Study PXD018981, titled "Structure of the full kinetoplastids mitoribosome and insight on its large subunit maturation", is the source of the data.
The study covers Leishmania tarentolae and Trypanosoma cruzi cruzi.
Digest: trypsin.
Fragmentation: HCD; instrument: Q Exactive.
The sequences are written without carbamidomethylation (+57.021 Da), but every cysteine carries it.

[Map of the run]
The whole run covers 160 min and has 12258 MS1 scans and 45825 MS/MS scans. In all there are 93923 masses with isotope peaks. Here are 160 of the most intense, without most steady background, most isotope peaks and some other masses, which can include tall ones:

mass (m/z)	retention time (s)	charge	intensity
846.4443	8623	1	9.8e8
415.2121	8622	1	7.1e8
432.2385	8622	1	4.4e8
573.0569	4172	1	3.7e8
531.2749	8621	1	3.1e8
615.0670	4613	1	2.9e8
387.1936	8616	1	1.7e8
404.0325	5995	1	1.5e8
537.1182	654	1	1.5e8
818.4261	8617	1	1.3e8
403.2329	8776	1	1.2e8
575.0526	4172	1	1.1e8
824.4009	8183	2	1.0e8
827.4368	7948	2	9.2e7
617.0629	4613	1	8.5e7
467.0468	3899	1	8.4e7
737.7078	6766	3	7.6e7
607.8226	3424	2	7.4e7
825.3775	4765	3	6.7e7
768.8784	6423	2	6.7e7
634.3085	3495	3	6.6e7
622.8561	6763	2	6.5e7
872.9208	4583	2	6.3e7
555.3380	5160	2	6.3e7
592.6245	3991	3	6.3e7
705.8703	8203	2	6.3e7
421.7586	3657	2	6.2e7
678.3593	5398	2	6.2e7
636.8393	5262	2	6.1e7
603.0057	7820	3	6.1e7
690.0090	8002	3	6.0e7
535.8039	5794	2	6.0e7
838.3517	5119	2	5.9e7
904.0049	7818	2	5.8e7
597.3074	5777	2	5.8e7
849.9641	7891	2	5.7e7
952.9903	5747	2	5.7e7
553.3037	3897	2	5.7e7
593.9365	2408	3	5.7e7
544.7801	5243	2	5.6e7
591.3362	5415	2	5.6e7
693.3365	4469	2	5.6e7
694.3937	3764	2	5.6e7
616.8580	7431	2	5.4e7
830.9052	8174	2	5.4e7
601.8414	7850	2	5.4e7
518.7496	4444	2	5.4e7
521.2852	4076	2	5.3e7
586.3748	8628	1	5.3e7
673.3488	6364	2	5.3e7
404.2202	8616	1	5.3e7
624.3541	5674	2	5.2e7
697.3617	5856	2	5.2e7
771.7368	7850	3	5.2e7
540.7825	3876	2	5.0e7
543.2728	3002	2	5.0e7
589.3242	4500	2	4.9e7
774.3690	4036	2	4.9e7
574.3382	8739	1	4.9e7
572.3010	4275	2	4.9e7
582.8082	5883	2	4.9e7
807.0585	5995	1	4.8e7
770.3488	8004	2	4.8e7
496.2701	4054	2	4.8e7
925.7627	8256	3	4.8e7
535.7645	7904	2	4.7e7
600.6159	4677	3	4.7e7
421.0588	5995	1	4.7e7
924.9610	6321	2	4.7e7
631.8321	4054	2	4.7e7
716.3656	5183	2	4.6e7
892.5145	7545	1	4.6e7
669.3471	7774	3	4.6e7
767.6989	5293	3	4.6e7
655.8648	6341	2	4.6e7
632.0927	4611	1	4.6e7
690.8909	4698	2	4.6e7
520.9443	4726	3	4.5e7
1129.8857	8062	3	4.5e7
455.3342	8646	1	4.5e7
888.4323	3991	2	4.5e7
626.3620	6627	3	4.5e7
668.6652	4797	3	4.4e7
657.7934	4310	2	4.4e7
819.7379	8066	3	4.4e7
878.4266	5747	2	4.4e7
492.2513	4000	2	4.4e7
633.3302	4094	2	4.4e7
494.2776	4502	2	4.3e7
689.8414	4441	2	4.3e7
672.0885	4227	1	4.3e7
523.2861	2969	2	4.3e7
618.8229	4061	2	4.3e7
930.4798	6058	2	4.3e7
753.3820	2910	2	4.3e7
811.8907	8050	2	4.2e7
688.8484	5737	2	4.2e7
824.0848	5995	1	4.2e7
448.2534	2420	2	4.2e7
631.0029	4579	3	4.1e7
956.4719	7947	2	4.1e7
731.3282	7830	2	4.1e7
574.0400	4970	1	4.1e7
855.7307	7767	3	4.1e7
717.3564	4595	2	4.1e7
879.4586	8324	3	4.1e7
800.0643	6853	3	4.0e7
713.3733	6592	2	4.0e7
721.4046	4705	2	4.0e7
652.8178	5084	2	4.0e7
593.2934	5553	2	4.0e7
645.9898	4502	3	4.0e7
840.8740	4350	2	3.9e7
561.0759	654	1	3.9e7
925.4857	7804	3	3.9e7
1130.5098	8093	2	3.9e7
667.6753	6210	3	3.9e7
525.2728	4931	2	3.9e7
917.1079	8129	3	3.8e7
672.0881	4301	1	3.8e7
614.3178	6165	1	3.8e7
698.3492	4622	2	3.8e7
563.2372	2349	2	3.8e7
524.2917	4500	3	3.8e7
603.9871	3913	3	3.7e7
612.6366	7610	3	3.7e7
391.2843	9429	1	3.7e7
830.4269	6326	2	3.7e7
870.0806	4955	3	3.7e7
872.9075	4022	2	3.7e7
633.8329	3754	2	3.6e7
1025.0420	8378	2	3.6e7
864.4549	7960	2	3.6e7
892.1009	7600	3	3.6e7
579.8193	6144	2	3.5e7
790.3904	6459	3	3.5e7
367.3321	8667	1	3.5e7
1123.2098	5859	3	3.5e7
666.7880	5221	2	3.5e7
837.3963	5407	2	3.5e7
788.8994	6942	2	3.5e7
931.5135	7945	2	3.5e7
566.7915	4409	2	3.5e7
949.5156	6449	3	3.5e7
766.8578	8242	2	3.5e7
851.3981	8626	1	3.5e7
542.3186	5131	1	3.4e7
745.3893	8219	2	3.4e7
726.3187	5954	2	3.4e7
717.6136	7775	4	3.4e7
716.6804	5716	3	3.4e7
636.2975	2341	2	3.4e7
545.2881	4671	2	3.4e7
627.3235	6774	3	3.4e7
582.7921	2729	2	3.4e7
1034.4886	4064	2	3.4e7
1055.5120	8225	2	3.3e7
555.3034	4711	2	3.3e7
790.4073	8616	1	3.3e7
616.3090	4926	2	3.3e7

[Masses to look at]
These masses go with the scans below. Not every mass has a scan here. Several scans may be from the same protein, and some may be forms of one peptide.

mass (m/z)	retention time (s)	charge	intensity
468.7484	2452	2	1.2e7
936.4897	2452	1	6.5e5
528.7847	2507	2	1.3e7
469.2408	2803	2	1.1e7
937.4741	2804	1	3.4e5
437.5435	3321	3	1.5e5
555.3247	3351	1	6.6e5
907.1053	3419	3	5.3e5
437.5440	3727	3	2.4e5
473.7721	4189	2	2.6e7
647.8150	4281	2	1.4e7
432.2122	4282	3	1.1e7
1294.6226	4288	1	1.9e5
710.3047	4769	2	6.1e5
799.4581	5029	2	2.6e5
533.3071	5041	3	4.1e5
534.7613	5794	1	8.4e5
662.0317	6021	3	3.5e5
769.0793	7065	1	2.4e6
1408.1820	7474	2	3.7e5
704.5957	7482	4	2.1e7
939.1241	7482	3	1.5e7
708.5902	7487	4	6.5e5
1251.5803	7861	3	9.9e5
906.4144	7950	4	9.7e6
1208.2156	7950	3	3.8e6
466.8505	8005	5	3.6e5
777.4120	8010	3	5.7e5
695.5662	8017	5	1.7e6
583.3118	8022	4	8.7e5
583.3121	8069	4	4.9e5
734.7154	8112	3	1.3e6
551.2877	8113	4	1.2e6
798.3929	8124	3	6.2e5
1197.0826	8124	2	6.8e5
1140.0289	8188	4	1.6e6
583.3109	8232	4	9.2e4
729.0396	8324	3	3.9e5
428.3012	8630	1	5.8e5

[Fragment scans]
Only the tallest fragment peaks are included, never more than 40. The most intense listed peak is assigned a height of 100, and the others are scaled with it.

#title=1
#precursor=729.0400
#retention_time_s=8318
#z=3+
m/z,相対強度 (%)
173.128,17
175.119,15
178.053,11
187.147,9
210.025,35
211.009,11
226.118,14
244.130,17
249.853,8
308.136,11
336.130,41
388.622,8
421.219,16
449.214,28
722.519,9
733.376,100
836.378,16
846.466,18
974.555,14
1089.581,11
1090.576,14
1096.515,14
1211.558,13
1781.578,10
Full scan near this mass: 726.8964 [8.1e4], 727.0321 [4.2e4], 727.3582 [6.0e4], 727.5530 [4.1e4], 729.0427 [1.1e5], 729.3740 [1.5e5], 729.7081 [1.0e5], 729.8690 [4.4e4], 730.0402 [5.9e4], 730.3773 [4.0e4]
Hits: {"(pyro)-QSHLLNCFIDKLPFWQR": 0.99}
Matched peaks: 175.119 = y1, 244.130 = int(DK), 308.136 = a3, 336.130 = b3, 421.219 = a4, 449.214 = b4, 733.376 = y5, 836.378 = b7, 846.466 = y6, 974.555 = y7, 1089.581 = y8, 1090.576 = y8 iso1, 1096.515 = b9, 1211.558 = b10

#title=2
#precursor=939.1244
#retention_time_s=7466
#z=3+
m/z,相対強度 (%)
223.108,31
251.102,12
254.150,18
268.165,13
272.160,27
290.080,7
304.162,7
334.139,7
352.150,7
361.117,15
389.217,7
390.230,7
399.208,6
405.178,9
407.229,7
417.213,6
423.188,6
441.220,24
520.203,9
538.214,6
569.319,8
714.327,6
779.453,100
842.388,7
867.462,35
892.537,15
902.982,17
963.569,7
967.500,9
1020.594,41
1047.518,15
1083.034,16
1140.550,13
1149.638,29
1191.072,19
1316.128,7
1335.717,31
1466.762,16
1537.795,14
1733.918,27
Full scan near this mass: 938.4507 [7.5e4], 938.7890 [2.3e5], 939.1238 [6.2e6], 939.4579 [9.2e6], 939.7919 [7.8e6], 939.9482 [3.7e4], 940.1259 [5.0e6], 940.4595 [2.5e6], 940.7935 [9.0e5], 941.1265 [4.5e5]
Hits: {"IASYTDACEAPVAMWEGAIPLKHER": 0.99}
Matched peaks: 223.108 = int(SY-CO), 251.102 = int(SY), 254.150 = b3-H2O, 268.165 = int(APV), 272.160 = b3, 290.080 = int(CE), 304.162 = y2, 334.139 = int(SYT-H2O), 352.150 = int(SYT), 361.117 = int(ACE), 390.230 = y6 2+, 399.208 = int(PVAM), 417.213 = b4-H2O, 423.188 = int(ASYT), 441.220 = y3, 569.319 = y4, 714.327 = int(PVAMWE), 779.453 = y6, 867.462 = y15 2+, 892.537 = y7, 902.982 = y16 2+, 963.569 = y8, 967.500 = y17 2+, 1020.594 = y9, 1047.518 = y18 2+, 1083.034 = y19 2+, 1140.550 = y20 2+, 1149.638 = y10, 1191.072 = y21 2+, 1316.128 = y23 2+, 1335.717 = y11, 1466.762 = y12, 1537.795 = y13, 1733.918 = y15

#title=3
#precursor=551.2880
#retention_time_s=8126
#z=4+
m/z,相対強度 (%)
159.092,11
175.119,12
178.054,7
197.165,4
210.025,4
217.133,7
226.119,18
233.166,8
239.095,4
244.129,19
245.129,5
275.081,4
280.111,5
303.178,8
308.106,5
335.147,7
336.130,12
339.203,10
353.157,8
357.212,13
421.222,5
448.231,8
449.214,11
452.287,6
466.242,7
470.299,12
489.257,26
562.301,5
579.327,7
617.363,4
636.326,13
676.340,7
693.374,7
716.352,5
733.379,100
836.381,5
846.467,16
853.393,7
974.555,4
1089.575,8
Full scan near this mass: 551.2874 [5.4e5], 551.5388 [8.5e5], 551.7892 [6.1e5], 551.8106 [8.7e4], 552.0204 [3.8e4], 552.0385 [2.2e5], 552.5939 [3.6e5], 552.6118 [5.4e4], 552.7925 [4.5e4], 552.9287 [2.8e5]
Relative to scan 1, the neutral mass is about 17.02 Da heavier. The peaks in common include that scan's y1, y5, y6, y7 and y8. Shifted by that mass: that scan's b3 to 353.157, b4 to 466.242, b7 to 853.393.
Hits: {"QSHLLNCFIDKLPFWQR": 0.99}
Matched peaks: 159.092 = imm W, 175.119 = y1, 244.129 = int(DK), 245.129 = y3 2+, 275.081 = int(NC), 280.111 = int(CF-CO), 303.178 = y2, 308.106 = int(CF), 335.147 = b3-H2O, 336.130 = b3-NH3, 353.157 = b3, 357.212 = int(IDK), 448.231 = b4-H2O, 449.214 = b4-NH3, 466.242 = b4, 470.299 = int(IDKL), 489.257 = y3, 562.301 = b5-NH3, 579.327 = b5, 636.326 = y4, 676.340 = b6-NH3, 693.374 = b6, 716.352 = y5-NH3, 733.379 = y5, 836.381 = b7-NH3, 846.467 = y6, 853.393 = b7, 974.555 = y7, 1089.575 = y8

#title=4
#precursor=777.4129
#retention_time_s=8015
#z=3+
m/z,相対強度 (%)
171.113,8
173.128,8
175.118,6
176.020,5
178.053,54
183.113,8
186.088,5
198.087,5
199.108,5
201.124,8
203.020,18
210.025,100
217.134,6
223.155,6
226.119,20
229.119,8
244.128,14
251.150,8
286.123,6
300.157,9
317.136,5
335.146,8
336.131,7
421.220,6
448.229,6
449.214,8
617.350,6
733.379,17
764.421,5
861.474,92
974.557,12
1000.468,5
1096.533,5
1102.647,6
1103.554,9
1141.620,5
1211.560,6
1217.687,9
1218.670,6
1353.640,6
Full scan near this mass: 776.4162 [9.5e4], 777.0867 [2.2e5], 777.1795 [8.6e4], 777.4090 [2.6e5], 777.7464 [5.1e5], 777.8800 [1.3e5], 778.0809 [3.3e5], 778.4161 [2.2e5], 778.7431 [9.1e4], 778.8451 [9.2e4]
Compared with scan 3, the neutral mass is about 128.09 Da heavier. Moved by the same mass: scan 3's y3 to 617.350 (y4 here), y4 to 764.421 (y5 here), y5 to 861.474 (y6 here), y6 to 974.557 (y7 here), y7 to 1102.647 (y8 here).
Hits: {"QSHLLNCFIDKLPFWQRK": 0.90}
Matched peaks: 198.087 = b2-H2O, 335.146 = b3-H2O, 336.131 = b3-NH3, 448.229 = b4-H2O, 449.214 = b4-NH3, 617.350 = y4, 764.421 = y5, 861.474 = y6, 974.557 = y7, 1000.468 = b8, 1096.533 = b9-NH3, 1102.647 = y8, 1211.560 = b10-NH3, 1217.687 = y9

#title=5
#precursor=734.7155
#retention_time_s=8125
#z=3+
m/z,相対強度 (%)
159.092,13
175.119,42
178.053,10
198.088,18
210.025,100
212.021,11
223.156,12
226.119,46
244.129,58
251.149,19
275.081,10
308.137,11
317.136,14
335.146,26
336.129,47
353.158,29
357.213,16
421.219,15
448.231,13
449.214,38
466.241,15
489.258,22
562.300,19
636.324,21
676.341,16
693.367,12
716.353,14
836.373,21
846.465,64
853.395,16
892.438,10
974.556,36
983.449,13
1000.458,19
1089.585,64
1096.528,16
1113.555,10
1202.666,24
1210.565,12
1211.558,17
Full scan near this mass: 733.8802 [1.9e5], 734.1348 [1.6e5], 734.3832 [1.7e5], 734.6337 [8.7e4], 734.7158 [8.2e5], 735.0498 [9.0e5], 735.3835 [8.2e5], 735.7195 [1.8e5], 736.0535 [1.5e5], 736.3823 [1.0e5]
The same neutral mass as scan 3, in a different charge state and at about the same time. Shared peaks include that scan's b6, b7, y1, y3, y4, y6, y7 and y8.
Hits: {"QSHLLNCFIDKLPFWQR": 0.99}
Matched peaks: 159.092 = imm W, 175.119 = y1, 198.088 = b2-H2O, 223.156 = int(HL-CO), 244.129 = int(DK), 251.149 = int(HL), 275.081 = int(NC), 335.146 = b3-H2O, 336.129 = b3-NH3, 353.158 = b3, 357.213 = int(IDK), 448.231 = b4-H2O, 449.214 = b4-NH3, 466.241 = b4, 489.258 = y3, 562.300 = b5-NH3, 636.324 = y4, 676.341 = b6-NH3, 693.367 = b6, 716.353 = y5-NH3, 836.373 = b7-NH3, 846.465 = y6, 853.395 = b7, 974.556 = y7, 983.449 = b8-NH3, 1000.458 = b8, 1089.585 = y8, 1096.528 = b9-NH3, 1113.555 = b9, 1202.666 = y9, 1210.565 = b10-H2O, 1211.558 = b10-NH3

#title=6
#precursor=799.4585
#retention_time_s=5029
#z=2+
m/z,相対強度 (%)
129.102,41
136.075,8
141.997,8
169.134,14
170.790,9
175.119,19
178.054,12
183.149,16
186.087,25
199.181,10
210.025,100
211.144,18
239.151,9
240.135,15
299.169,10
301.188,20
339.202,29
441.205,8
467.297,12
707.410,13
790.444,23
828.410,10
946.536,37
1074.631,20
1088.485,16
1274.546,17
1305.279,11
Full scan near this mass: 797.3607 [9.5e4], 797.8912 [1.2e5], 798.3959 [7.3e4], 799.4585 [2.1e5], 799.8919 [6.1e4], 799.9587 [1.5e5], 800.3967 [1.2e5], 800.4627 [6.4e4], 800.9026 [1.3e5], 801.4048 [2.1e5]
Hits: {"GQPLQKGVAALYAGPK": 0.90}
Matched peaks: 129.102 = y1-H2O, 136.075 = imm Y, 186.087 = b2, 299.169 = int(GVAA), 301.188 = y3, 339.202 = int(QPL), 467.297 = int(PLQK), 790.444 = y8, 946.536 = y10, 1074.631 = y11

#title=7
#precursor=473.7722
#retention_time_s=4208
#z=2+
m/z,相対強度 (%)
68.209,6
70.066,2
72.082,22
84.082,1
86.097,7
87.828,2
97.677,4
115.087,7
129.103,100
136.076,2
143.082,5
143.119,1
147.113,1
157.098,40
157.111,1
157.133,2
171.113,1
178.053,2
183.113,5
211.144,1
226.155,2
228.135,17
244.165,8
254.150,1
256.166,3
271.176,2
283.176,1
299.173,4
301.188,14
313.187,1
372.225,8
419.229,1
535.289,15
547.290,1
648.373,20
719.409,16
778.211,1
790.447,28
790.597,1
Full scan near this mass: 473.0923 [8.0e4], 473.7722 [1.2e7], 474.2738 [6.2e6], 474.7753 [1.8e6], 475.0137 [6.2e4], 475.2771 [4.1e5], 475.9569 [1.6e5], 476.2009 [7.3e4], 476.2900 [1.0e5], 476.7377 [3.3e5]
Hits: {"GVAALYAGPK": 0.99}
Matched peaks: 70.066 = imm P, 72.082 = imm V, 84.082 = imm K-NH3, 86.097 = imm L/I, 115.087 = int(AA-CO), 129.103 = a2, 136.076 = imm Y, 143.082 = int(AA), 143.119 = int(VA-CO), 147.113 = y1, 157.098 = b2, 171.113 = int(VA), 226.155 = y2-H2O, 228.135 = b3, 244.165 = y2, 256.166 = int(AAL), 271.176 = a4, 283.176 = y3-H2O, 299.173 = b4, 301.188 = y3, 372.225 = y4, 419.229 = int(AALY), 535.289 = y5, 648.373 = y6, 719.409 = y7, 790.447 = y8

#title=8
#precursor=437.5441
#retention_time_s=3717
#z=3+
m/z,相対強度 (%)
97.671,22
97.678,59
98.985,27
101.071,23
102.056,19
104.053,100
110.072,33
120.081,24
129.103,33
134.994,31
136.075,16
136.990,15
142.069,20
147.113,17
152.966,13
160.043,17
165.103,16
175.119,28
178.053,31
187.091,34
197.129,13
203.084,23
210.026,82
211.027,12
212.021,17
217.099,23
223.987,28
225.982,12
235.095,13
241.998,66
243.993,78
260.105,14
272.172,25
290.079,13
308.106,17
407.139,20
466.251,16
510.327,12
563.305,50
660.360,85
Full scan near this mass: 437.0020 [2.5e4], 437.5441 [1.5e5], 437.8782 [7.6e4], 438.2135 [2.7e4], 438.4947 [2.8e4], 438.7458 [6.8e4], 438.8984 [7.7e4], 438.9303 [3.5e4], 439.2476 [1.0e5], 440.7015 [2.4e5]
Hits: {"M(ox)MQLMPPGHPR": 0.45, "MM(ox)QLMPPGHPR": 0.30, "MMQLM(ox)PPGHPR": 0.20}
Too few site-determining ions to place the modification firmly.
Matched peaks under the best match: 101.071 = imm Q, 104.053 = imm M, 110.072 = imm H, 175.119 = y1, 272.172 = y2, 407.139 = b3, 466.251 = y4, 563.305 = y5, 660.360 = y6

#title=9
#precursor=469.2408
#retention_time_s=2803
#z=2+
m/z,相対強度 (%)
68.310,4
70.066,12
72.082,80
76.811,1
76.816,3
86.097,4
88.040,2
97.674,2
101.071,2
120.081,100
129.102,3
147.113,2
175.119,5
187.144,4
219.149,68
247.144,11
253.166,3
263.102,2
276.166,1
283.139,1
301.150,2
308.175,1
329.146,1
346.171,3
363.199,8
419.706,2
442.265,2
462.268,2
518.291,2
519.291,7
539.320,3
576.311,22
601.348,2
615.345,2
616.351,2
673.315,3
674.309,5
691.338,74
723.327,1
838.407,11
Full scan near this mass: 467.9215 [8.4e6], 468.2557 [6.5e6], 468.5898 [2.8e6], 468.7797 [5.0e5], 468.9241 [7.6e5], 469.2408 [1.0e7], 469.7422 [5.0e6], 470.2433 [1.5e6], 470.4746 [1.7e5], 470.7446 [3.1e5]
Hits: {"VFN(deam)GGVSTR": 0.99}
Matched peaks: 72.082 = imm V, 120.081 = imm F, 175.119 = y1, 219.149 = a2, 247.144 = b2, 263.102 = int(FN(deam)), 276.166 = y2, 301.150 = int(GGVS), 329.146 = int(N(deam)GGV), 346.171 = y7 2+, 363.199 = y3, 419.706 = y8 2+, 462.268 = y4, 519.291 = y5, 576.311 = y6, 674.309 = y7-NH3, 691.338 = y7, 838.407 = y8

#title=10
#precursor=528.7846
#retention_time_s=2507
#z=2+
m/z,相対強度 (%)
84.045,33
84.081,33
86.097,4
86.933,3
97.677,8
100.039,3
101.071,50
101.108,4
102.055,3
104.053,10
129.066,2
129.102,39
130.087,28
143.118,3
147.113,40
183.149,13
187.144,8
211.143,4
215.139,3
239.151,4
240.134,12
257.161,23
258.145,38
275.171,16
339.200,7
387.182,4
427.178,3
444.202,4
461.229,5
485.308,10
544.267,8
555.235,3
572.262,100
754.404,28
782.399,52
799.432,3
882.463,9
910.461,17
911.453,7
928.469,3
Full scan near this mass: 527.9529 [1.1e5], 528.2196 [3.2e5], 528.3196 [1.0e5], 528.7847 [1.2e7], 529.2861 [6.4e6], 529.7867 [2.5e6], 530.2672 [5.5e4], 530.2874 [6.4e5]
Hits: {"(ac)-GMRGQPLQK": 0.99}
Matched peaks: 84.045 = imm Q-NH3, 84.081 = imm K-NH3, 86.097 = imm L/I, 100.039 = b1, 101.071 = imm Q, 101.108 = imm K, 104.053 = imm M, 129.102 = y1-H2O, 130.087 = y1-NH3, 147.113 = y1, 183.149 = int(PL-CO), 211.143 = int(PL), 257.161 = y2-H2O, 258.145 = y2-NH3, 275.171 = y2, 339.200 = int(QPL), 387.182 = b3, 427.178 = b4-NH3, 444.202 = b4, 485.308 = y4, 544.267 = a5, 555.235 = b5-NH3, 572.262 = b5, 754.404 = a7, 782.399 = b7, 882.463 = a8, 910.461 = b8

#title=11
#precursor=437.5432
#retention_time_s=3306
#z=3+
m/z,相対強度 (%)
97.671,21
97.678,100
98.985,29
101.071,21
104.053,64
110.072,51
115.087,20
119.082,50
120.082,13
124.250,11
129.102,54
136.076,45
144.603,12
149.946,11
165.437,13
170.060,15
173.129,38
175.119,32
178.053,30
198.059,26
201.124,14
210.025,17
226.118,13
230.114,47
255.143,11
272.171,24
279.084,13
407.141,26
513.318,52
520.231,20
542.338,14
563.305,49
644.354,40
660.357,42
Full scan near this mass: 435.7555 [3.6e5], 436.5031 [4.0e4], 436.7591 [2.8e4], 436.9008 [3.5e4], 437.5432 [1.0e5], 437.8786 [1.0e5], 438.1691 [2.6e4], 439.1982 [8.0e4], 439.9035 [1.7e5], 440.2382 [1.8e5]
Hits: {"M(ox)MQLMPPGHPR": 0.60, "MM(ox)QLMPPGHPR": 0.40}
Too few site-determining ions to place the modification firmly.
Matched peaks under the best match: 101.071 = imm Q, 104.053 = imm M, 110.072 = imm H, 175.119 = y1, 255.143 = y2-NH3, 272.171 = y2, 279.084 = b2, 407.141 = b3, 520.231 = b4, 563.305 = y5, 660.357 = y6

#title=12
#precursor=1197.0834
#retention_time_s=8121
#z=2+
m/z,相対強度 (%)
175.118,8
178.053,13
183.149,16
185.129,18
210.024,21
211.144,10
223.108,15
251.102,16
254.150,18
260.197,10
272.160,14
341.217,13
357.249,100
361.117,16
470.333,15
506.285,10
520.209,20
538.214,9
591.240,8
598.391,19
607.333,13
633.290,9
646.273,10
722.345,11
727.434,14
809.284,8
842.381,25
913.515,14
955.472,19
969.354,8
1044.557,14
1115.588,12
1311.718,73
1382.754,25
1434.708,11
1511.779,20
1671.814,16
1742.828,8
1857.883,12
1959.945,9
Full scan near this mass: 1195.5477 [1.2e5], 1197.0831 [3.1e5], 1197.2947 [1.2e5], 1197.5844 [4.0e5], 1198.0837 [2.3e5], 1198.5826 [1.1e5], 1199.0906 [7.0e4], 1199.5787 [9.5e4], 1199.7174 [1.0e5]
Compared with scan 2, the neutral mass is about 422.20 Da lighter. Recurring here: scan 2's b3. Shifted by that mass: scan 2's y6 to 357.249 (y3 here), y7 to 470.333 (y4 here), y9 to 598.391 (y6 here), y10 to 727.434 (y7 here), y11 to 913.515 (y8 here).
Hits: {"IASYTDACEAPVAMWEGAIPLK": 0.99}
Matched peaks: 183.149 = int(IP-CO), 185.129 = b2, 211.144 = int(IP), 223.108 = int(SY-CO), 251.102 = int(SY), 254.150 = b3-H2O, 260.197 = y2, 272.160 = b3, 357.249 = y3, 361.117 = int(ACE), 470.333 = y4, 598.391 = y6, 633.290 = b6-H2O, 722.345 = b7, 727.434 = y7, 913.515 = y8, 1044.557 = y9, 1115.588 = y10, 1311.718 = y12, 1382.754 = y13, 1511.779 = y14, 1671.814 = y15, 1857.883 = y17

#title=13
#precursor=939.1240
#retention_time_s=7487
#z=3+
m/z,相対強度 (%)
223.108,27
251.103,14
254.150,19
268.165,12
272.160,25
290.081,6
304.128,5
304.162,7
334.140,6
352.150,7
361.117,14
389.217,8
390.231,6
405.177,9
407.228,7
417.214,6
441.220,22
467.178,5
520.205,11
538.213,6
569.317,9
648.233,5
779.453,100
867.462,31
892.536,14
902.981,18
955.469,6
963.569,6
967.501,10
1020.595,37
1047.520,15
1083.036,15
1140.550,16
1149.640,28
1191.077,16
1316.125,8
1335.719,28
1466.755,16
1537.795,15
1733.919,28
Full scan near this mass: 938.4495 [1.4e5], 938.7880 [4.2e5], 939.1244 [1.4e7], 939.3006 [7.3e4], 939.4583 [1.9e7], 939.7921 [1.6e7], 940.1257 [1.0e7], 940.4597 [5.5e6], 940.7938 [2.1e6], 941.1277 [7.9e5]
Same precursor as scan 2 and at about the same time. Shared peaks include that scan's y15 2+, y16 2+, y17 2+, y18 2+, y19 2+, y20 2+, y21 2+ and y23 2+.
Hits: {"IASYTDACEAPVAMWEGAIPLKHER": 0.99}
Matched peaks: 223.108 = int(SY-CO), 251.103 = int(SY), 254.150 = b3-H2O, 268.165 = int(APV), 272.160 = b3, 290.081 = int(CE), 304.162 = y2, 334.140 = int(SYT-H2O), 352.150 = int(SYT), 361.117 = int(ACE), 390.231 = y6 2+, 417.214 = b4-H2O, 441.220 = y3, 467.178 = int(SYTD), 569.317 = y4, 779.453 = y6, 867.462 = y15 2+, 892.536 = y7, 902.981 = y16 2+, 963.569 = y8, 967.501 = y17 2+, 1020.595 = y9, 1047.520 = y18 2+, 1083.036 = y19 2+, 1140.550 = y20 2+, 1149.640 = y10, 1191.077 = y21 2+, 1316.125 = y23 2+, 1335.719 = y11, 1466.755 = y12, 1537.795 = y13, 1733.919 = y15

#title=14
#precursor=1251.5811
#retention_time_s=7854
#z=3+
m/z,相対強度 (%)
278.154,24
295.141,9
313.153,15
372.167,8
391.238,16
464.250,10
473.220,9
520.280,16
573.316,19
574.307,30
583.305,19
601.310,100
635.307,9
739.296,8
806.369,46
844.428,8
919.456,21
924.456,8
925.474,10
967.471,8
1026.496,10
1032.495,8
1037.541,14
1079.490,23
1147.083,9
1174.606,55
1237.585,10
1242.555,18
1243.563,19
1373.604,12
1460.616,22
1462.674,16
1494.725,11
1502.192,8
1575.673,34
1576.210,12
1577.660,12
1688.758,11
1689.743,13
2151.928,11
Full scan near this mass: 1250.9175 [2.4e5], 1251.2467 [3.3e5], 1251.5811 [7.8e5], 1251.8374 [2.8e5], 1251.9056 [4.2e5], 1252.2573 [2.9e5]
Hits: {"KTYAHPPEIHPTN(deam)LSFNDIDSMYCIGNDELMK as its M+1 isotope": 0.80, "KTYAHPPEIHPTNLSFN(deam)DIDSMYCIGNDELMK as its M+1 isotope": 0.05}
Matched peaks under the best match: 278.154 = y2, 372.167 = int(YAH), 391.238 = y3, 464.250 = b4, 520.280 = y4, 573.316 = a5, 583.305 = b5-H2O, 601.310 = b5, 635.307 = y5, 806.369 = y7, 844.428 = b15 2+, 919.456 = y8, 924.456 = b8, 1032.495 = b18 2+, 1037.541 = b9, 1079.490 = y9, 1174.606 = b10, 1242.555 = y10, 1243.563 = y10 iso1, 1373.604 = y11, 1460.616 = y12, 1502.192 = b26 2+, 1575.673 = y13, 1576.210 = y27 2+, 1688.758 = y14, 2151.928 = y18

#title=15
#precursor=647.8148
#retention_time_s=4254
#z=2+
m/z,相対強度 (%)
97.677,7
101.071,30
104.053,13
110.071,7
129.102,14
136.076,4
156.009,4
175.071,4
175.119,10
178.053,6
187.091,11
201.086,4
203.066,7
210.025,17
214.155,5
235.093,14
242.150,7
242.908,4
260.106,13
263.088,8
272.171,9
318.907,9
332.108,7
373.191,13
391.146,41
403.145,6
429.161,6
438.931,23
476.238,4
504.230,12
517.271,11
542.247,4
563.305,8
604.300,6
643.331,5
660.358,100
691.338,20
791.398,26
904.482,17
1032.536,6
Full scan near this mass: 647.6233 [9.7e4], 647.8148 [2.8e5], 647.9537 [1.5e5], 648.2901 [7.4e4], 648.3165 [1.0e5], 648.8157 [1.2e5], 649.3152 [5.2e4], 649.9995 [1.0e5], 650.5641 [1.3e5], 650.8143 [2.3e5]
Hits: {"MMQLMPPGHPR": 0.99}
Matched peaks: 101.071 = imm Q, 104.053 = imm M, 110.071 = imm H, 175.119 = y1, 214.155 = int(QL-CO), 235.093 = a2, 242.150 = int(QL), 260.106 = int(MQ), 263.088 = b2, 272.171 = y2, 373.191 = int(MQL), 391.146 = b3, 476.238 = a4, 504.230 = b4, 563.305 = y5, 643.331 = y6-NH3, 660.358 = y6, 791.398 = y7, 904.482 = y8, 1032.536 = y9

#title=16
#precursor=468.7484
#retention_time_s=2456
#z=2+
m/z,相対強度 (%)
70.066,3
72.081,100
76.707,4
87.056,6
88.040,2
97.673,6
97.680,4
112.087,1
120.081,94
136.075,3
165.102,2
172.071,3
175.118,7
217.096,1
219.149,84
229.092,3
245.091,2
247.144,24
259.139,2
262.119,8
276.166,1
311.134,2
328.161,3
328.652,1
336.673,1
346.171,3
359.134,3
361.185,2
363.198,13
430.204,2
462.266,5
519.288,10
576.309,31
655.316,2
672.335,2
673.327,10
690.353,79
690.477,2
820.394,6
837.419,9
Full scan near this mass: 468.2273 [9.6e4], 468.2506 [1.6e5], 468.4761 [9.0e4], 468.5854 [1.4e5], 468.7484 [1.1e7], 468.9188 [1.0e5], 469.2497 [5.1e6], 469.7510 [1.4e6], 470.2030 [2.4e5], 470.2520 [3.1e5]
Compared with scan 9, this peptide measures about 0.98 Da lighter. The peaks in common include that scan's b2, y1, y2, y3, y4, y5 and y6. Moved by the same mass: that scan's y7 to 690.353, y8 to 837.419.
Hits: {"VFNGGVSTR": 0.99}
Matched peaks: 72.081 = imm V, 87.056 = imm N, 112.087 = imm R-NH3, 120.081 = imm F, 172.071 = int(NG), 175.118 = y1, 219.149 = a2, 229.092 = int(NGG), 247.144 = b2, 259.139 = y2-NH3, 262.119 = int(FN), 276.166 = y2, 328.161 = int(NGGV), 336.673 = y7-H2O 2+, 346.171 = y3-NH3, 361.185 = b3, 363.198 = y3, 462.266 = y4, 519.288 = y5, 576.309 = y6, 672.335 = y7-H2O, 673.327 = y7-NH3, 690.353 = y7, 820.394 = y8-NH3, 837.419 = y8

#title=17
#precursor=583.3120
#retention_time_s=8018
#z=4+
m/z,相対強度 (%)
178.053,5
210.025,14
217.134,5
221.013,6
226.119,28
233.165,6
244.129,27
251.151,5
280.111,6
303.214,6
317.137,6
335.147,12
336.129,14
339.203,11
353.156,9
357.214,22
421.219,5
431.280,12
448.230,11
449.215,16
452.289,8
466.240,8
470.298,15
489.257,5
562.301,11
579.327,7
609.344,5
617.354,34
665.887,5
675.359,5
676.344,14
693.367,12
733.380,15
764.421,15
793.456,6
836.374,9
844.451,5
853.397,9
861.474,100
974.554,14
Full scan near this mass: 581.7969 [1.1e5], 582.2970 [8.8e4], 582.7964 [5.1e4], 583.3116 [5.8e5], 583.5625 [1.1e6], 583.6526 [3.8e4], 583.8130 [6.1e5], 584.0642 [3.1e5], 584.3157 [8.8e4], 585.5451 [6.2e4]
The same neutral mass as scan 4, in a different charge state and at about the same time. Shared peaks include scan 4's y4, y5, y6 and y7.
Hits: {"QSHLLNCFIDKLPFWQRK": 0.99}
Matched peaks: 244.129 = int(DK), 251.151 = int(HL), 303.214 = y2, 335.147 = b3-H2O, 336.129 = b3-NH3, 353.156 = b3, 357.214 = int(IDK), 431.280 = y3, 448.230 = b4-H2O, 449.215 = b4-NH3, 466.240 = b4, 470.298 = int(IDKL), 562.301 = b5-NH3, 579.327 = b5, 609.344 = y9 2+, 617.354 = y4, 665.887 = y10 2+, 675.359 = b6-H2O, 676.344 = b6-NH3, 693.367 = b6, 764.421 = y5, 836.374 = b7-NH3, 844.451 = y6-NH3, 853.397 = b7, 861.474 = y6, 974.554 = y7

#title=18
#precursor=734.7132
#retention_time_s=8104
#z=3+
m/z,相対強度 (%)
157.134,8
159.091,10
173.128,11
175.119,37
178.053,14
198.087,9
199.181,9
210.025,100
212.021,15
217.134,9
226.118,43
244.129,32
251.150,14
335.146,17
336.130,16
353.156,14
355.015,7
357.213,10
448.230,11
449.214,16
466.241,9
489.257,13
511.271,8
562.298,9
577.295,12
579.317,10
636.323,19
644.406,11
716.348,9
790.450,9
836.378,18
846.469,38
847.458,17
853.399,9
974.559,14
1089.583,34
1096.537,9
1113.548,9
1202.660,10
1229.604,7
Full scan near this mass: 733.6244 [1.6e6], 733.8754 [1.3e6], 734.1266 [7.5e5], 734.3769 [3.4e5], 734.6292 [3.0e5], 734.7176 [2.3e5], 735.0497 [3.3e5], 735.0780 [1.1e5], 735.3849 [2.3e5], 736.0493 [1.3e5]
Same neutral mass as scan 3, at another charge and at about the same time. The peaks in common include scan 3's b5, b7, y1, y3, y4, y6, y7 and y8.
Hits: {"QSHLLNCFIDKLPFWQR": 0.99}
Matched peaks: 159.091 = imm W, 175.119 = y1, 198.087 = b2-H2O, 244.129 = int(DK), 251.150 = int(HL), 335.146 = b3-H2O, 336.130 = b3-NH3, 353.156 = b3, 357.213 = int(IDK), 448.230 = b4-H2O, 449.214 = b4-NH3, 466.241 = b4, 489.257 = y3, 562.298 = b5-NH3, 579.317 = b5, 636.323 = y4, 716.348 = y5-NH3, 836.378 = b7-NH3, 846.469 = y6, 853.399 = b7, 974.559 = y7, 1089.583 = y8, 1113.548 = b9, 1202.660 = y9

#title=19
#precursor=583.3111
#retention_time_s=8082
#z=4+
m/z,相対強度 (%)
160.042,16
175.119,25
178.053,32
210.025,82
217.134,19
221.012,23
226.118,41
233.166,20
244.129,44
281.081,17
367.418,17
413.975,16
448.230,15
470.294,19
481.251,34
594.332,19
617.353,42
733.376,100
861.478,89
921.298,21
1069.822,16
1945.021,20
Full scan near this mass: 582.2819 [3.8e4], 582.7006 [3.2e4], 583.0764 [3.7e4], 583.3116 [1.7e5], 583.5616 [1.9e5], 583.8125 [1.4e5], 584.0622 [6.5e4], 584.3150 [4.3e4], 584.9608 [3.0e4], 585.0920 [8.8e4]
Compared with scan 5, this peptide measures about 128.09 Da heavier. Recurring here: that scan's y1. Moved by the same mass: that scan's b3 to 481.251 (b4 here), b4 to 594.332 (b5 here).
Hits: {"KQSHLLNCFIDKLPFWQR": 0.60}
Matched peaks: 175.119 = y1, 470.294 = int(IDKL), 481.251 = b4, 594.332 = b5, 733.376 = y5

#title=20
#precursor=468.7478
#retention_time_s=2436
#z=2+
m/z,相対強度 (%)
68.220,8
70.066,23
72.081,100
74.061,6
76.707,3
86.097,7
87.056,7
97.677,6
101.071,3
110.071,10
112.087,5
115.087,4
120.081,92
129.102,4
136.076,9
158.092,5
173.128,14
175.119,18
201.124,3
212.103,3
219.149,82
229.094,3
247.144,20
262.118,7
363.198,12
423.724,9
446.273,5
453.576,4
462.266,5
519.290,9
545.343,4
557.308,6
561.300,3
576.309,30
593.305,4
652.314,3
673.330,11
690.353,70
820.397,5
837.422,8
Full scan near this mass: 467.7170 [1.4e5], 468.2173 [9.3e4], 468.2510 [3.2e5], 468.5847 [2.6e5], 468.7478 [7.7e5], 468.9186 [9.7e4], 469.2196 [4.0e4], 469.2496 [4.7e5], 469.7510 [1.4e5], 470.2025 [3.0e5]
The same precursor as scan 16 and at about the same time. Recurring here: that scan's b2, y1, y3, y4, y5, y6, y7 and y8.
Hits: {"VFNGGVSTR": 0.99}
Matched peaks: 72.081 = imm V, 74.061 = imm T, 87.056 = imm N, 112.087 = imm R-NH3, 120.081 = imm F, 158.092 = y1-NH3, 175.119 = y1, 219.149 = a2, 229.094 = int(NGG), 247.144 = b2, 262.118 = int(FN), 363.198 = y3, 462.266 = y4, 519.290 = y5, 576.309 = y6, 673.330 = y7-NH3, 690.353 = y7, 820.397 = y8-NH3, 837.422 = y8

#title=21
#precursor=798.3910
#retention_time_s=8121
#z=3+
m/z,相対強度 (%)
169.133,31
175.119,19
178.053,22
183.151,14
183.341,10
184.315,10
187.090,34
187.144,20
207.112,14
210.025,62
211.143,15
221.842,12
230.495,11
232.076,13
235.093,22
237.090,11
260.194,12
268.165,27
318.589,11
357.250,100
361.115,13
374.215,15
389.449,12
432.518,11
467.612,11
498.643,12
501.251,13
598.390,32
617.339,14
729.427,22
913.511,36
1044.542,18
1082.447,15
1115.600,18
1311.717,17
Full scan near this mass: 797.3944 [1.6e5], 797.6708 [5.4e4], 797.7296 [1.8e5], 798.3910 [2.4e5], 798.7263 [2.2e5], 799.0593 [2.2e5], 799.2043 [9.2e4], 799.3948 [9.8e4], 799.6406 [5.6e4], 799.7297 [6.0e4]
Same neutral mass as scan 12, in a different charge state and at about the same time. The peaks in common include scan 12's y2, y3, y6, y8, y9, y10 and y12.
Hits: {"IASYTDACEAPVAMWEGAIPLK": 0.90}
Matched peaks: 260.194 = y2, 268.165 = int(APV), 357.250 = y3, 361.115 = int(ACE), 598.390 = y6, 913.511 = y8, 1044.542 = y9, 1082.447 = b10, 1115.600 = y10, 1311.717 = y12

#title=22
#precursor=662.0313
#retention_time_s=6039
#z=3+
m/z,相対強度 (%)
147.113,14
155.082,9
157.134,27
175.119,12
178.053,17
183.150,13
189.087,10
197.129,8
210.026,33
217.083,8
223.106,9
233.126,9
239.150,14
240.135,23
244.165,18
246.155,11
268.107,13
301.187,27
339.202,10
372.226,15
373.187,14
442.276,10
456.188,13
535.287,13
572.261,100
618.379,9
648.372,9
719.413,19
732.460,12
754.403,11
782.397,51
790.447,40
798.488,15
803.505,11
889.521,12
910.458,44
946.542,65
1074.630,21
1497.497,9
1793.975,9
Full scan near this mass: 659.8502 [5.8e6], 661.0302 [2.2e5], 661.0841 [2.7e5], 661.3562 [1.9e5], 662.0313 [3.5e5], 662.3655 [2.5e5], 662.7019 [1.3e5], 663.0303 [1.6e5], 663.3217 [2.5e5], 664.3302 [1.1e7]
Relative to scan 10, this peptide measures about 927.52 Da heavier. The peaks in common include that scan's b5, b7, b8 and y1.
Hits: {"(ac)-GMRGQPLQKGVAALYAGPK": 0.99}
Matched peaks: 147.113 = y1, 155.082 = int(GP), 244.165 = y2, 301.187 = y3, 339.202 = int(QPL), 372.226 = y4, 535.287 = y5, 572.261 = b5, 648.372 = y6, 719.413 = y7, 754.403 = a7, 782.397 = b7, 790.447 = y8, 889.521 = y9, 910.458 = b8, 946.542 = y10, 1074.630 = y11

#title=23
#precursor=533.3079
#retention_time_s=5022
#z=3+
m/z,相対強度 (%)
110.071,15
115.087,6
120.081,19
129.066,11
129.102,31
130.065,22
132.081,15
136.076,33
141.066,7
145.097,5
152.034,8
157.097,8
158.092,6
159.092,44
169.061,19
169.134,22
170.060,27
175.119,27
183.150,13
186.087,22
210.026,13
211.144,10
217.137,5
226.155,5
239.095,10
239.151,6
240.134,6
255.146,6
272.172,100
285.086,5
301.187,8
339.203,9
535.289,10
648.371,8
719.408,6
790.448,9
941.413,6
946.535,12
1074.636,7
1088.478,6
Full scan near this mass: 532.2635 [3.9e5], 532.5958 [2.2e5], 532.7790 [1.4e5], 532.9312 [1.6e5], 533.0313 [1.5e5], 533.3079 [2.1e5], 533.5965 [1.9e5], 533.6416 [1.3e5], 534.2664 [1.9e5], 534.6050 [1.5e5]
Same neutral mass as scan 6, at another charge and at about the same time. The peaks in common include scan 6's b2, y3, y8, y10 and y11.
Hits: {"GQPLQKGVAALYAGPK": 0.99}
Matched peaks: 129.102 = y1-H2O, 136.076 = imm Y, 158.092 = a2, 169.061 = b2-NH3, 186.087 = b2, 226.155 = y2-H2O, 255.146 = a3, 301.187 = y3, 339.203 = int(QPL), 535.289 = y5, 648.371 = y6, 719.408 = y7, 790.448 = y8, 946.535 = y10, 1074.636 = y11

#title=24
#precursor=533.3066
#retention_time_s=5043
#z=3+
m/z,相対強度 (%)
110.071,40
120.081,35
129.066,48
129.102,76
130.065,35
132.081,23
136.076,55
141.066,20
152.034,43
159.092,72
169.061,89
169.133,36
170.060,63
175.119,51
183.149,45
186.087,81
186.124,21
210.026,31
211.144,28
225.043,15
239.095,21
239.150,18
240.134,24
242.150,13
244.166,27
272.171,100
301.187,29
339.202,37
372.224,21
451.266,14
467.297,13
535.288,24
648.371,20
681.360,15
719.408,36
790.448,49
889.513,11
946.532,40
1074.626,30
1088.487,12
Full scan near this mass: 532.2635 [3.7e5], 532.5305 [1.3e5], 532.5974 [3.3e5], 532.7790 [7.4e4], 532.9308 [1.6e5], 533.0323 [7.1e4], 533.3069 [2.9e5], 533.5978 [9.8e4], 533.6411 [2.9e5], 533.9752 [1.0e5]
The same precursor as scan 23 and at about the same time. Shared peaks include that scan's b2, y3, y5, y6, y7, y8, y10 and y11.
Hits: {"GQPLQKGVAALYAGPK": 0.99}
Matched peaks: 129.102 = y1-H2O, 136.076 = imm Y, 169.061 = b2-NH3, 186.087 = b2, 242.150 = int(VAA), 244.166 = y2, 301.187 = y3, 339.202 = int(QPL), 372.224 = y4, 467.297 = int(PLQK), 535.288 = y5, 648.371 = y6, 719.408 = y7, 790.448 = y8, 889.513 = y9, 946.532 = y10, 1074.626 = y11

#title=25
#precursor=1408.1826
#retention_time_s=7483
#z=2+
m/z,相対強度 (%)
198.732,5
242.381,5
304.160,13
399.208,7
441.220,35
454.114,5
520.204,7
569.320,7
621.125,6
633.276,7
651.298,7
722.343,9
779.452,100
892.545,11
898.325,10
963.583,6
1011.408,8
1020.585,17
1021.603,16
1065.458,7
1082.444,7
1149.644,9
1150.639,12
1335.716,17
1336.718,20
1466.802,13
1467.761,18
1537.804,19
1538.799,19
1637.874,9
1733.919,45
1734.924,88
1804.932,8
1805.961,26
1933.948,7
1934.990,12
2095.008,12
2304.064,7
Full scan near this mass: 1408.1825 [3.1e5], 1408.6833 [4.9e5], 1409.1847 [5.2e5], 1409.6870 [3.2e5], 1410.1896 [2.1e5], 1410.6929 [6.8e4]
The same neutral mass as scan 13, at another charge and at about the same time. Shared peaks include that scan's y6, y7, y8, y9, y10, y11, y13 and y15.
Hits: {"IASYTDACEAPVAMWEGAIPLKHER": 0.99}
Matched peaks: 304.160 = y2, 399.208 = int(PVAM), 441.220 = y3, 569.320 = y4, 633.276 = b6-H2O, 651.298 = b6, 722.343 = b7, 779.452 = y6, 892.545 = y7, 963.583 = y8, 1011.408 = b9, 1020.585 = y9, 1082.444 = b10, 1149.644 = y10, 1150.639 = y10 iso1, 1335.716 = y11, 1336.718 = y11 iso1, 1537.804 = y13, 1538.799 = y13 iso1, 1733.919 = y15, 1734.924 = y15 iso1, 1804.932 = y16

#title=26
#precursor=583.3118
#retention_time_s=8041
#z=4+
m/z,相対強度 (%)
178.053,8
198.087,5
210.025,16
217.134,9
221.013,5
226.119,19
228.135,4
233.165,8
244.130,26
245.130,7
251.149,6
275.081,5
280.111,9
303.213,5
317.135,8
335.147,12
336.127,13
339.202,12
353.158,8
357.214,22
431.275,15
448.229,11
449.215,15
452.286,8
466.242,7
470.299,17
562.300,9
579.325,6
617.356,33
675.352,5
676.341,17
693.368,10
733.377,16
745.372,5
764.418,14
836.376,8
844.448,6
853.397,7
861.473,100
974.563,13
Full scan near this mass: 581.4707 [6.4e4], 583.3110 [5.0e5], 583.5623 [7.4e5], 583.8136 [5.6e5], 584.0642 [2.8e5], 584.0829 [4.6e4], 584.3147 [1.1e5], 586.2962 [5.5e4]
Same precursor as scan 17 and at about the same time. The peaks in common include scan 17's b6, b7, y2, y3, y4, y5, y6 and y7.
Hits: {"QSHLLNCFIDKLPFWQRK": 0.99}
Matched peaks: 198.087 = b2-H2O, 217.134 = int(PF-CO), 228.135 = int(LN), 244.130 = int(DK), 245.130 = int(PF), 251.149 = int(HL), 275.081 = int(NC), 303.213 = y2, 335.147 = b3-H2O, 336.127 = b3-NH3, 353.158 = b3, 357.214 = int(IDK), 431.275 = y3, 448.229 = b4-H2O, 449.215 = b4-NH3, 466.242 = b4, 470.299 = int(IDKL), 562.300 = b5-NH3, 579.325 = b5, 617.356 = y4, 675.352 = b6-H2O, 676.341 = b6-NH3, 693.368 = b6, 764.418 = y5, 836.376 = b7-NH3, 844.448 = y6-NH3, 853.397 = b7, 861.473 = y6, 974.563 = y7

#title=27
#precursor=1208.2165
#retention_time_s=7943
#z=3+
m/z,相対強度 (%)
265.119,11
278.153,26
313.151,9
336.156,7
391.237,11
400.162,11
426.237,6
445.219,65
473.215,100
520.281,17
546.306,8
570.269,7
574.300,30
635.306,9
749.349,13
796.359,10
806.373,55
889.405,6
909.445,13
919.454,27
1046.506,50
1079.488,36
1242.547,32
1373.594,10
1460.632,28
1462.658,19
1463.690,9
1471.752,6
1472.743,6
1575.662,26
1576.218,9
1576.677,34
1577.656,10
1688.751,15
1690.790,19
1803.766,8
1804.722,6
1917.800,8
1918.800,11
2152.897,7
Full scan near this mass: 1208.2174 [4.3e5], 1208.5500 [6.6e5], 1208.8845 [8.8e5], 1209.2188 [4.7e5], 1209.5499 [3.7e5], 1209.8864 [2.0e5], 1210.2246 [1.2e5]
Hits: {"TYAHPPEIHPTNLSFNDIDSMYCIGNDELMK": 0.99}
Matched peaks: 265.119 = b2, 278.153 = y2, 313.151 = int(PTN), 336.156 = b3, 391.237 = y3, 426.237 = int(PTNL), 445.219 = a4, 473.215 = b4, 520.281 = y4, 570.269 = b5, 574.300 = int(PPEIH), 635.306 = y5, 749.349 = y6, 796.359 = b7, 806.373 = y7, 909.445 = b8, 919.454 = y8, 1046.506 = b9, 1079.488 = y9, 1242.547 = y10, 1373.594 = y11, 1460.632 = y12, 1471.752 = b13, 1472.743 = b13 iso1, 1575.662 = y13, 1576.677 = y13 iso1, 1688.751 = y14, 1803.766 = y15, 1917.800 = y16, 1918.800 = y16 iso1

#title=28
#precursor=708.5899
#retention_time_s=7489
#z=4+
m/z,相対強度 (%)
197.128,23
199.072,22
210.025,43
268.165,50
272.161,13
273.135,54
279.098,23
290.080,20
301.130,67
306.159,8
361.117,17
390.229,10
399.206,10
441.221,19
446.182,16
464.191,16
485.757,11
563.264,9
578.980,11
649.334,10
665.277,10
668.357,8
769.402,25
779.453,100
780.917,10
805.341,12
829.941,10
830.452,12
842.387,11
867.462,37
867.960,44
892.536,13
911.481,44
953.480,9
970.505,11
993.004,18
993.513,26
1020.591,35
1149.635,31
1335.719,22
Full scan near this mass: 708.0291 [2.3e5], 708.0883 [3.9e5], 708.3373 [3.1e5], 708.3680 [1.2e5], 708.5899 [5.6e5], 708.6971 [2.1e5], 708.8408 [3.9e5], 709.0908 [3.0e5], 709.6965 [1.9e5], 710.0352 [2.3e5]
Relative to scan 2, the neutral mass is about 15.98 Da heavier. The peaks in common include scan 2's b3, y3, y6, y6 2+, y7, y9, y10 and y11.
Hits: {"IASYTDACEAPVAM(ox)WEGAIPLKHER": 0.90}
Matched peaks: 268.165 = int(APV), 272.161 = b3, 361.117 = int(ACE), 390.229 = y6 2+, 441.221 = y3, 668.357 = y11 2+, 779.453 = y6, 892.536 = y7, 1020.591 = y9, 1149.635 = y10, 1335.719 = y11

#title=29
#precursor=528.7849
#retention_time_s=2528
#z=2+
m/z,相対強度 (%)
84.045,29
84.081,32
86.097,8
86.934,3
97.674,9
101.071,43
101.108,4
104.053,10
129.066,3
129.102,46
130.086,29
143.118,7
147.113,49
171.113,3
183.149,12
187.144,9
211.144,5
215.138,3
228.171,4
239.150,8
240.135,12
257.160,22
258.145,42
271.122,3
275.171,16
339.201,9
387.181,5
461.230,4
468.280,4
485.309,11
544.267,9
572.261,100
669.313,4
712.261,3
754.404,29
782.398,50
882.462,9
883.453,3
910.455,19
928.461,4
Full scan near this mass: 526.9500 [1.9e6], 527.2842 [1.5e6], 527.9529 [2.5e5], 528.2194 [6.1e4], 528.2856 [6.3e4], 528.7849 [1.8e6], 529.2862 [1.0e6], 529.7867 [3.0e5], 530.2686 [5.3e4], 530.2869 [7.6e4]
Same precursor as scan 10 and at about the same time. Shared peaks include scan 10's b3, b5, b7, b8, y1, y2 and y4.
Hits: {"(ac)-GMRGQPLQK": 0.99}
Matched peaks: 84.045 = imm Q-NH3, 84.081 = imm K-NH3, 86.097 = imm L/I, 101.071 = imm Q, 101.108 = imm K, 104.053 = imm M, 129.102 = y1-H2O, 130.086 = y1-NH3, 147.113 = y1, 183.149 = int(PL-CO), 211.144 = int(PL), 257.160 = y2-H2O, 258.145 = y2-NH3, 275.171 = y2, 339.201 = int(QPL), 387.181 = b3, 468.280 = y4-NH3, 485.309 = y4, 544.267 = a5, 572.261 = b5, 669.313 = b6, 754.404 = a7, 782.398 = b7, 882.462 = a8, 910.455 = b8

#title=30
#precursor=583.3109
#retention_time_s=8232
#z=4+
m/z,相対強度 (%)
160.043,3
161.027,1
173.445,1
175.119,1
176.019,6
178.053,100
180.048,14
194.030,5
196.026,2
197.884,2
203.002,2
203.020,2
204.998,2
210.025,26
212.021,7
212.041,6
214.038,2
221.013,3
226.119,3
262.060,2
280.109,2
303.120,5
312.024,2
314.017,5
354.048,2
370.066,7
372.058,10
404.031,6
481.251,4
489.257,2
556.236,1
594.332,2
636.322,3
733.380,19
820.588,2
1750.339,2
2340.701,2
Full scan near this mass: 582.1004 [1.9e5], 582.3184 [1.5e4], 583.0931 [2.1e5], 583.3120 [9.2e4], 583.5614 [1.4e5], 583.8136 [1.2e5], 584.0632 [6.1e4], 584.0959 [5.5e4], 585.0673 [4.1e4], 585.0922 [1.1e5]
Relative to scan 5, the neutral mass is about 128.09 Da heavier. Recurring here: scan 5's y1, y3 and y4. Shifted by that mass: that scan's b3 to 481.251 (b4 here), b4 to 594.332 (b5 here).
Hits: {"KQSHLLNCFIDKLPFWQR": 0.90}
Matched peaks: 175.119 = y1, 481.251 = b4, 489.257 = y3, 594.332 = b5, 636.322 = y4, 733.380 = y5

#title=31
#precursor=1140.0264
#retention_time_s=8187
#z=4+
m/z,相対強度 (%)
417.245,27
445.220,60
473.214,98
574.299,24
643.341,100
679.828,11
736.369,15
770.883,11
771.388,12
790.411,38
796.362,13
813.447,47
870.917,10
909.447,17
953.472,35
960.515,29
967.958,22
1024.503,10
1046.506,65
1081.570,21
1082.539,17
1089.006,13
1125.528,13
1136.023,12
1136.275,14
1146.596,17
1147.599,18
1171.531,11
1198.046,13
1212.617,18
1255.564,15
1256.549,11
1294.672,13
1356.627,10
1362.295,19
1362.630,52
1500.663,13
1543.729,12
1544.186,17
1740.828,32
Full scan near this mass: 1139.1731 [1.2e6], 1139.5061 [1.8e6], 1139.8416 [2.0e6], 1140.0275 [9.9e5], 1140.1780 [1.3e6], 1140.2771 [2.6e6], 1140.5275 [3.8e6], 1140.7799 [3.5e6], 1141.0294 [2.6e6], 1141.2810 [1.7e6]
Relative to scan 27, the neutral mass is about 934.45 Da heavier. Shared peaks include that scan's b4, b7, b8 and b9. Shifted by that mass: scan 27's y2 to 1212.617 (y11 here), y7 to 1740.828 (y16 here).
Hits: {"TYAHPPEIHPTNLSFNDIDSMYCIGNDELMKYFPEGVGGK": 0.90}
Matched peaks: 417.245 = y5, 445.220 = a4, 473.214 = b4, 574.299 = int(PPEIH), 643.341 = y7, 679.828 = b12 2+, 736.369 = b13 2+, 770.883 = b14-H2O 2+, 771.388 = b14-H2O 2+ iso1, 790.411 = y8, 796.362 = b7, 870.917 = y16 2+, 909.447 = b8, 953.472 = y9, 967.958 = b17 2+, 1024.503 = b18 2+, 1046.506 = b9, 1081.570 = y10, 1089.006 = y19 2+, 1125.528 = b20 2+, 1198.046 = y21 2+, 1212.617 = y11, 1255.564 = y22 2+, 1362.295 = y36 3+, 1362.630 = y36 3+ iso1, 1740.828 = y16

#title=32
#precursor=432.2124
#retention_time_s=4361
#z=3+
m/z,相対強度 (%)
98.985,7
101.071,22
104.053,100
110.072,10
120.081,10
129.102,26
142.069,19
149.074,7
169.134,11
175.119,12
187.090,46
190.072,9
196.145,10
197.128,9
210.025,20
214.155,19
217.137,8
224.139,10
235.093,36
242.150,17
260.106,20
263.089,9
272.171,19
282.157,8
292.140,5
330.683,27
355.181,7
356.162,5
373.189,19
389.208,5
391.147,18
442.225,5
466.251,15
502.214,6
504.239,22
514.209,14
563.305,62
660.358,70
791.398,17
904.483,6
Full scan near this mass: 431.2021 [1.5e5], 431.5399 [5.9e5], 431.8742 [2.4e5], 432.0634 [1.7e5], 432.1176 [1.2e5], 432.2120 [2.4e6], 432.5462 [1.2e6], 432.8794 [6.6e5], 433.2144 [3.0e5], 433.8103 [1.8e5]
The same neutral mass as scan 15, at another charge, but 2 min later. The peaks in common include scan 15's b2, b3, y1, y2, y5, y6, y7 and y8.
Hits: {"MMQLMPPGHPR": 0.99}
Matched peaks: 101.071 = imm Q, 104.053 = imm M, 110.072 = imm H, 175.119 = y1, 214.155 = int(QL-CO), 235.093 = a2, 242.150 = int(QL), 260.106 = int(MQ), 263.089 = b2, 272.171 = y2, 282.157 = y5 2+, 292.140 = int(PGH), 330.683 = y6 2+, 373.189 = int(MQL), 391.147 = b3, 466.251 = y4, 563.305 = y5, 660.358 = y6, 791.398 = y7, 904.483 = y8

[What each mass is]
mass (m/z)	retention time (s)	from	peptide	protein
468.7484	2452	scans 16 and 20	VFNGGVSTR	Small ribosomal subunit protein mS29 (A0A640KGW8)
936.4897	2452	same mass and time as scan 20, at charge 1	VFNGGVSTR	Small ribosomal subunit protein mS29 (A0A640KGW8)
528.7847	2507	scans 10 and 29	(ac)-GMRGQPLQK	Small ribosomal subunit protein mS29 (A0A640KGW8)
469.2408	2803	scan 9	VFN(deam)GGVSTR	Small ribosomal subunit protein mS29 (A0A640KGW8)
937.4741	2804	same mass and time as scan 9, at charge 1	VFN(deam)GGVSTR	Small ribosomal subunit protein mS29 (A0A640KGW8)
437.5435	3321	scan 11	M(ox)MQLMPPGHPR (site uncertain)	Small ribosomal subunit protein mS29 (A0A640KGW8)
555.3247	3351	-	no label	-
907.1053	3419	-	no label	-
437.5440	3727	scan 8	M(ox)MQLMPPGHPR (site uncertain)	Small ribosomal subunit protein mS29 (A0A640KGW8)
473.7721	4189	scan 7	GVAALYAGPK	Small ribosomal subunit protein mS29 (A0A640KGW8)
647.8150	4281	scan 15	MMQLMPPGHPR	Small ribosomal subunit protein mS29 (A0A640KGW8)
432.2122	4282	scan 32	MMQLMPPGHPR	Small ribosomal subunit protein mS29 (A0A640KGW8)
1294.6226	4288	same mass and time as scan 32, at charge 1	MMQLMPPGHPR	Small ribosomal subunit protein mS29 (A0A640KGW8)
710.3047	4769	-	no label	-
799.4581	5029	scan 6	GQPLQKGVAALYAGPK	Small ribosomal subunit protein mS29 (A0A640KGW8)
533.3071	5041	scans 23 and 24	GQPLQKGVAALYAGPK	Small ribosomal subunit protein mS29 (A0A640KGW8)
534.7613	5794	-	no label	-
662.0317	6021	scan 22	(ac)-GMRGQPLQKGVAALYAGPK	Small ribosomal subunit protein mS29 (A0A640KGW8)
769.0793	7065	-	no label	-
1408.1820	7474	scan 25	IASYTDACEAPVAMWEGAIPLKHER	Small ribosomal subunit protein mS29 (A0A640KGW8)
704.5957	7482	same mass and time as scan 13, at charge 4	IASYTDACEAPVAMWEGAIPLKHER	Small ribosomal subunit protein mS29 (A0A640KGW8)
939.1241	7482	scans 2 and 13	IASYTDACEAPVAMWEGAIPLKHER	Small ribosomal subunit protein mS29 (A0A640KGW8)
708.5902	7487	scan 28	IASYTDACEAPVAM(ox)WEGAIPLKHER	Small ribosomal subunit protein mS29 (A0A640KGW8)
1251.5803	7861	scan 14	KTYAHPPEIHPTN(deam)LSFNDIDSMYCIGNDELMK as its M+1 isotope (uncertain)	Small ribosomal subunit protein mS29 (A0A640KGW8)
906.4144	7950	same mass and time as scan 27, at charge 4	TYAHPPEIHPTNLSFNDIDSMYCIGNDELMK	Small ribosomal subunit protein mS29 (A0A640KGW8)
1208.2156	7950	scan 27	TYAHPPEIHPTNLSFNDIDSMYCIGNDELMK	Small ribosomal subunit protein mS29 (A0A640KGW8)
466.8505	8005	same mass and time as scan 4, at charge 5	QSHLLNCFIDKLPFWQRK	Small ribosomal subunit protein mS29 (A0A640KGW8)
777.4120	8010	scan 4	QSHLLNCFIDKLPFWQRK	Small ribosomal subunit protein mS29 (A0A640KGW8)
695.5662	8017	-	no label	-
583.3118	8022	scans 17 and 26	QSHLLNCFIDKLPFWQRK	Small ribosomal subunit protein mS29 (A0A640KGW8)
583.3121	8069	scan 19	KQSHLLNCFIDKLPFWQR (uncertain)	Small ribosomal subunit protein mS29 (A0A640KGW8), if the peptide is right
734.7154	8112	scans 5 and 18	QSHLLNCFIDKLPFWQR	Small ribosomal subunit protein mS29 (A0A640KGW8)
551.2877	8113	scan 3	QSHLLNCFIDKLPFWQR	Small ribosomal subunit protein mS29 (A0A640KGW8)
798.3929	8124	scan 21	IASYTDACEAPVAMWEGAIPLK	Small ribosomal subunit protein mS29 (A0A640KGW8)
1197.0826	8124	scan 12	IASYTDACEAPVAMWEGAIPLK	Small ribosomal subunit protein mS29 (A0A640KGW8)
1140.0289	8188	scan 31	TYAHPPEIHPTNLSFNDIDSMYCIGNDELMKYFPEGVGGK	Small ribosomal subunit protein mS29 (A0A640KGW8)
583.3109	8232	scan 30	KQSHLLNCFIDKLPFWQR	Small ribosomal subunit protein mS29 (A0A640KGW8)
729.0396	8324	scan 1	(pyro)-QSHLLNCFIDKLPFWQR	Small ribosomal subunit protein mS29 (A0A640KGW8)
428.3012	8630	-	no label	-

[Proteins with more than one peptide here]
- Scans 1, 2, 3, 4, 5, 6, 7, 8, 9, 10, 11, 12, 13, 14, 15, 16, 17, 18, 20, 21, 22, 23, 24, 25, 26, 27, 28, 29, 30, 31 and 32: 14 peptides of Small ribosomal subunit protein mS29 (LtaPh_1200400, A0A640KGW8). These scans cover residues 2-54, 58-109 and 115-133 of its 500 residues. Scan 19 may belong here too.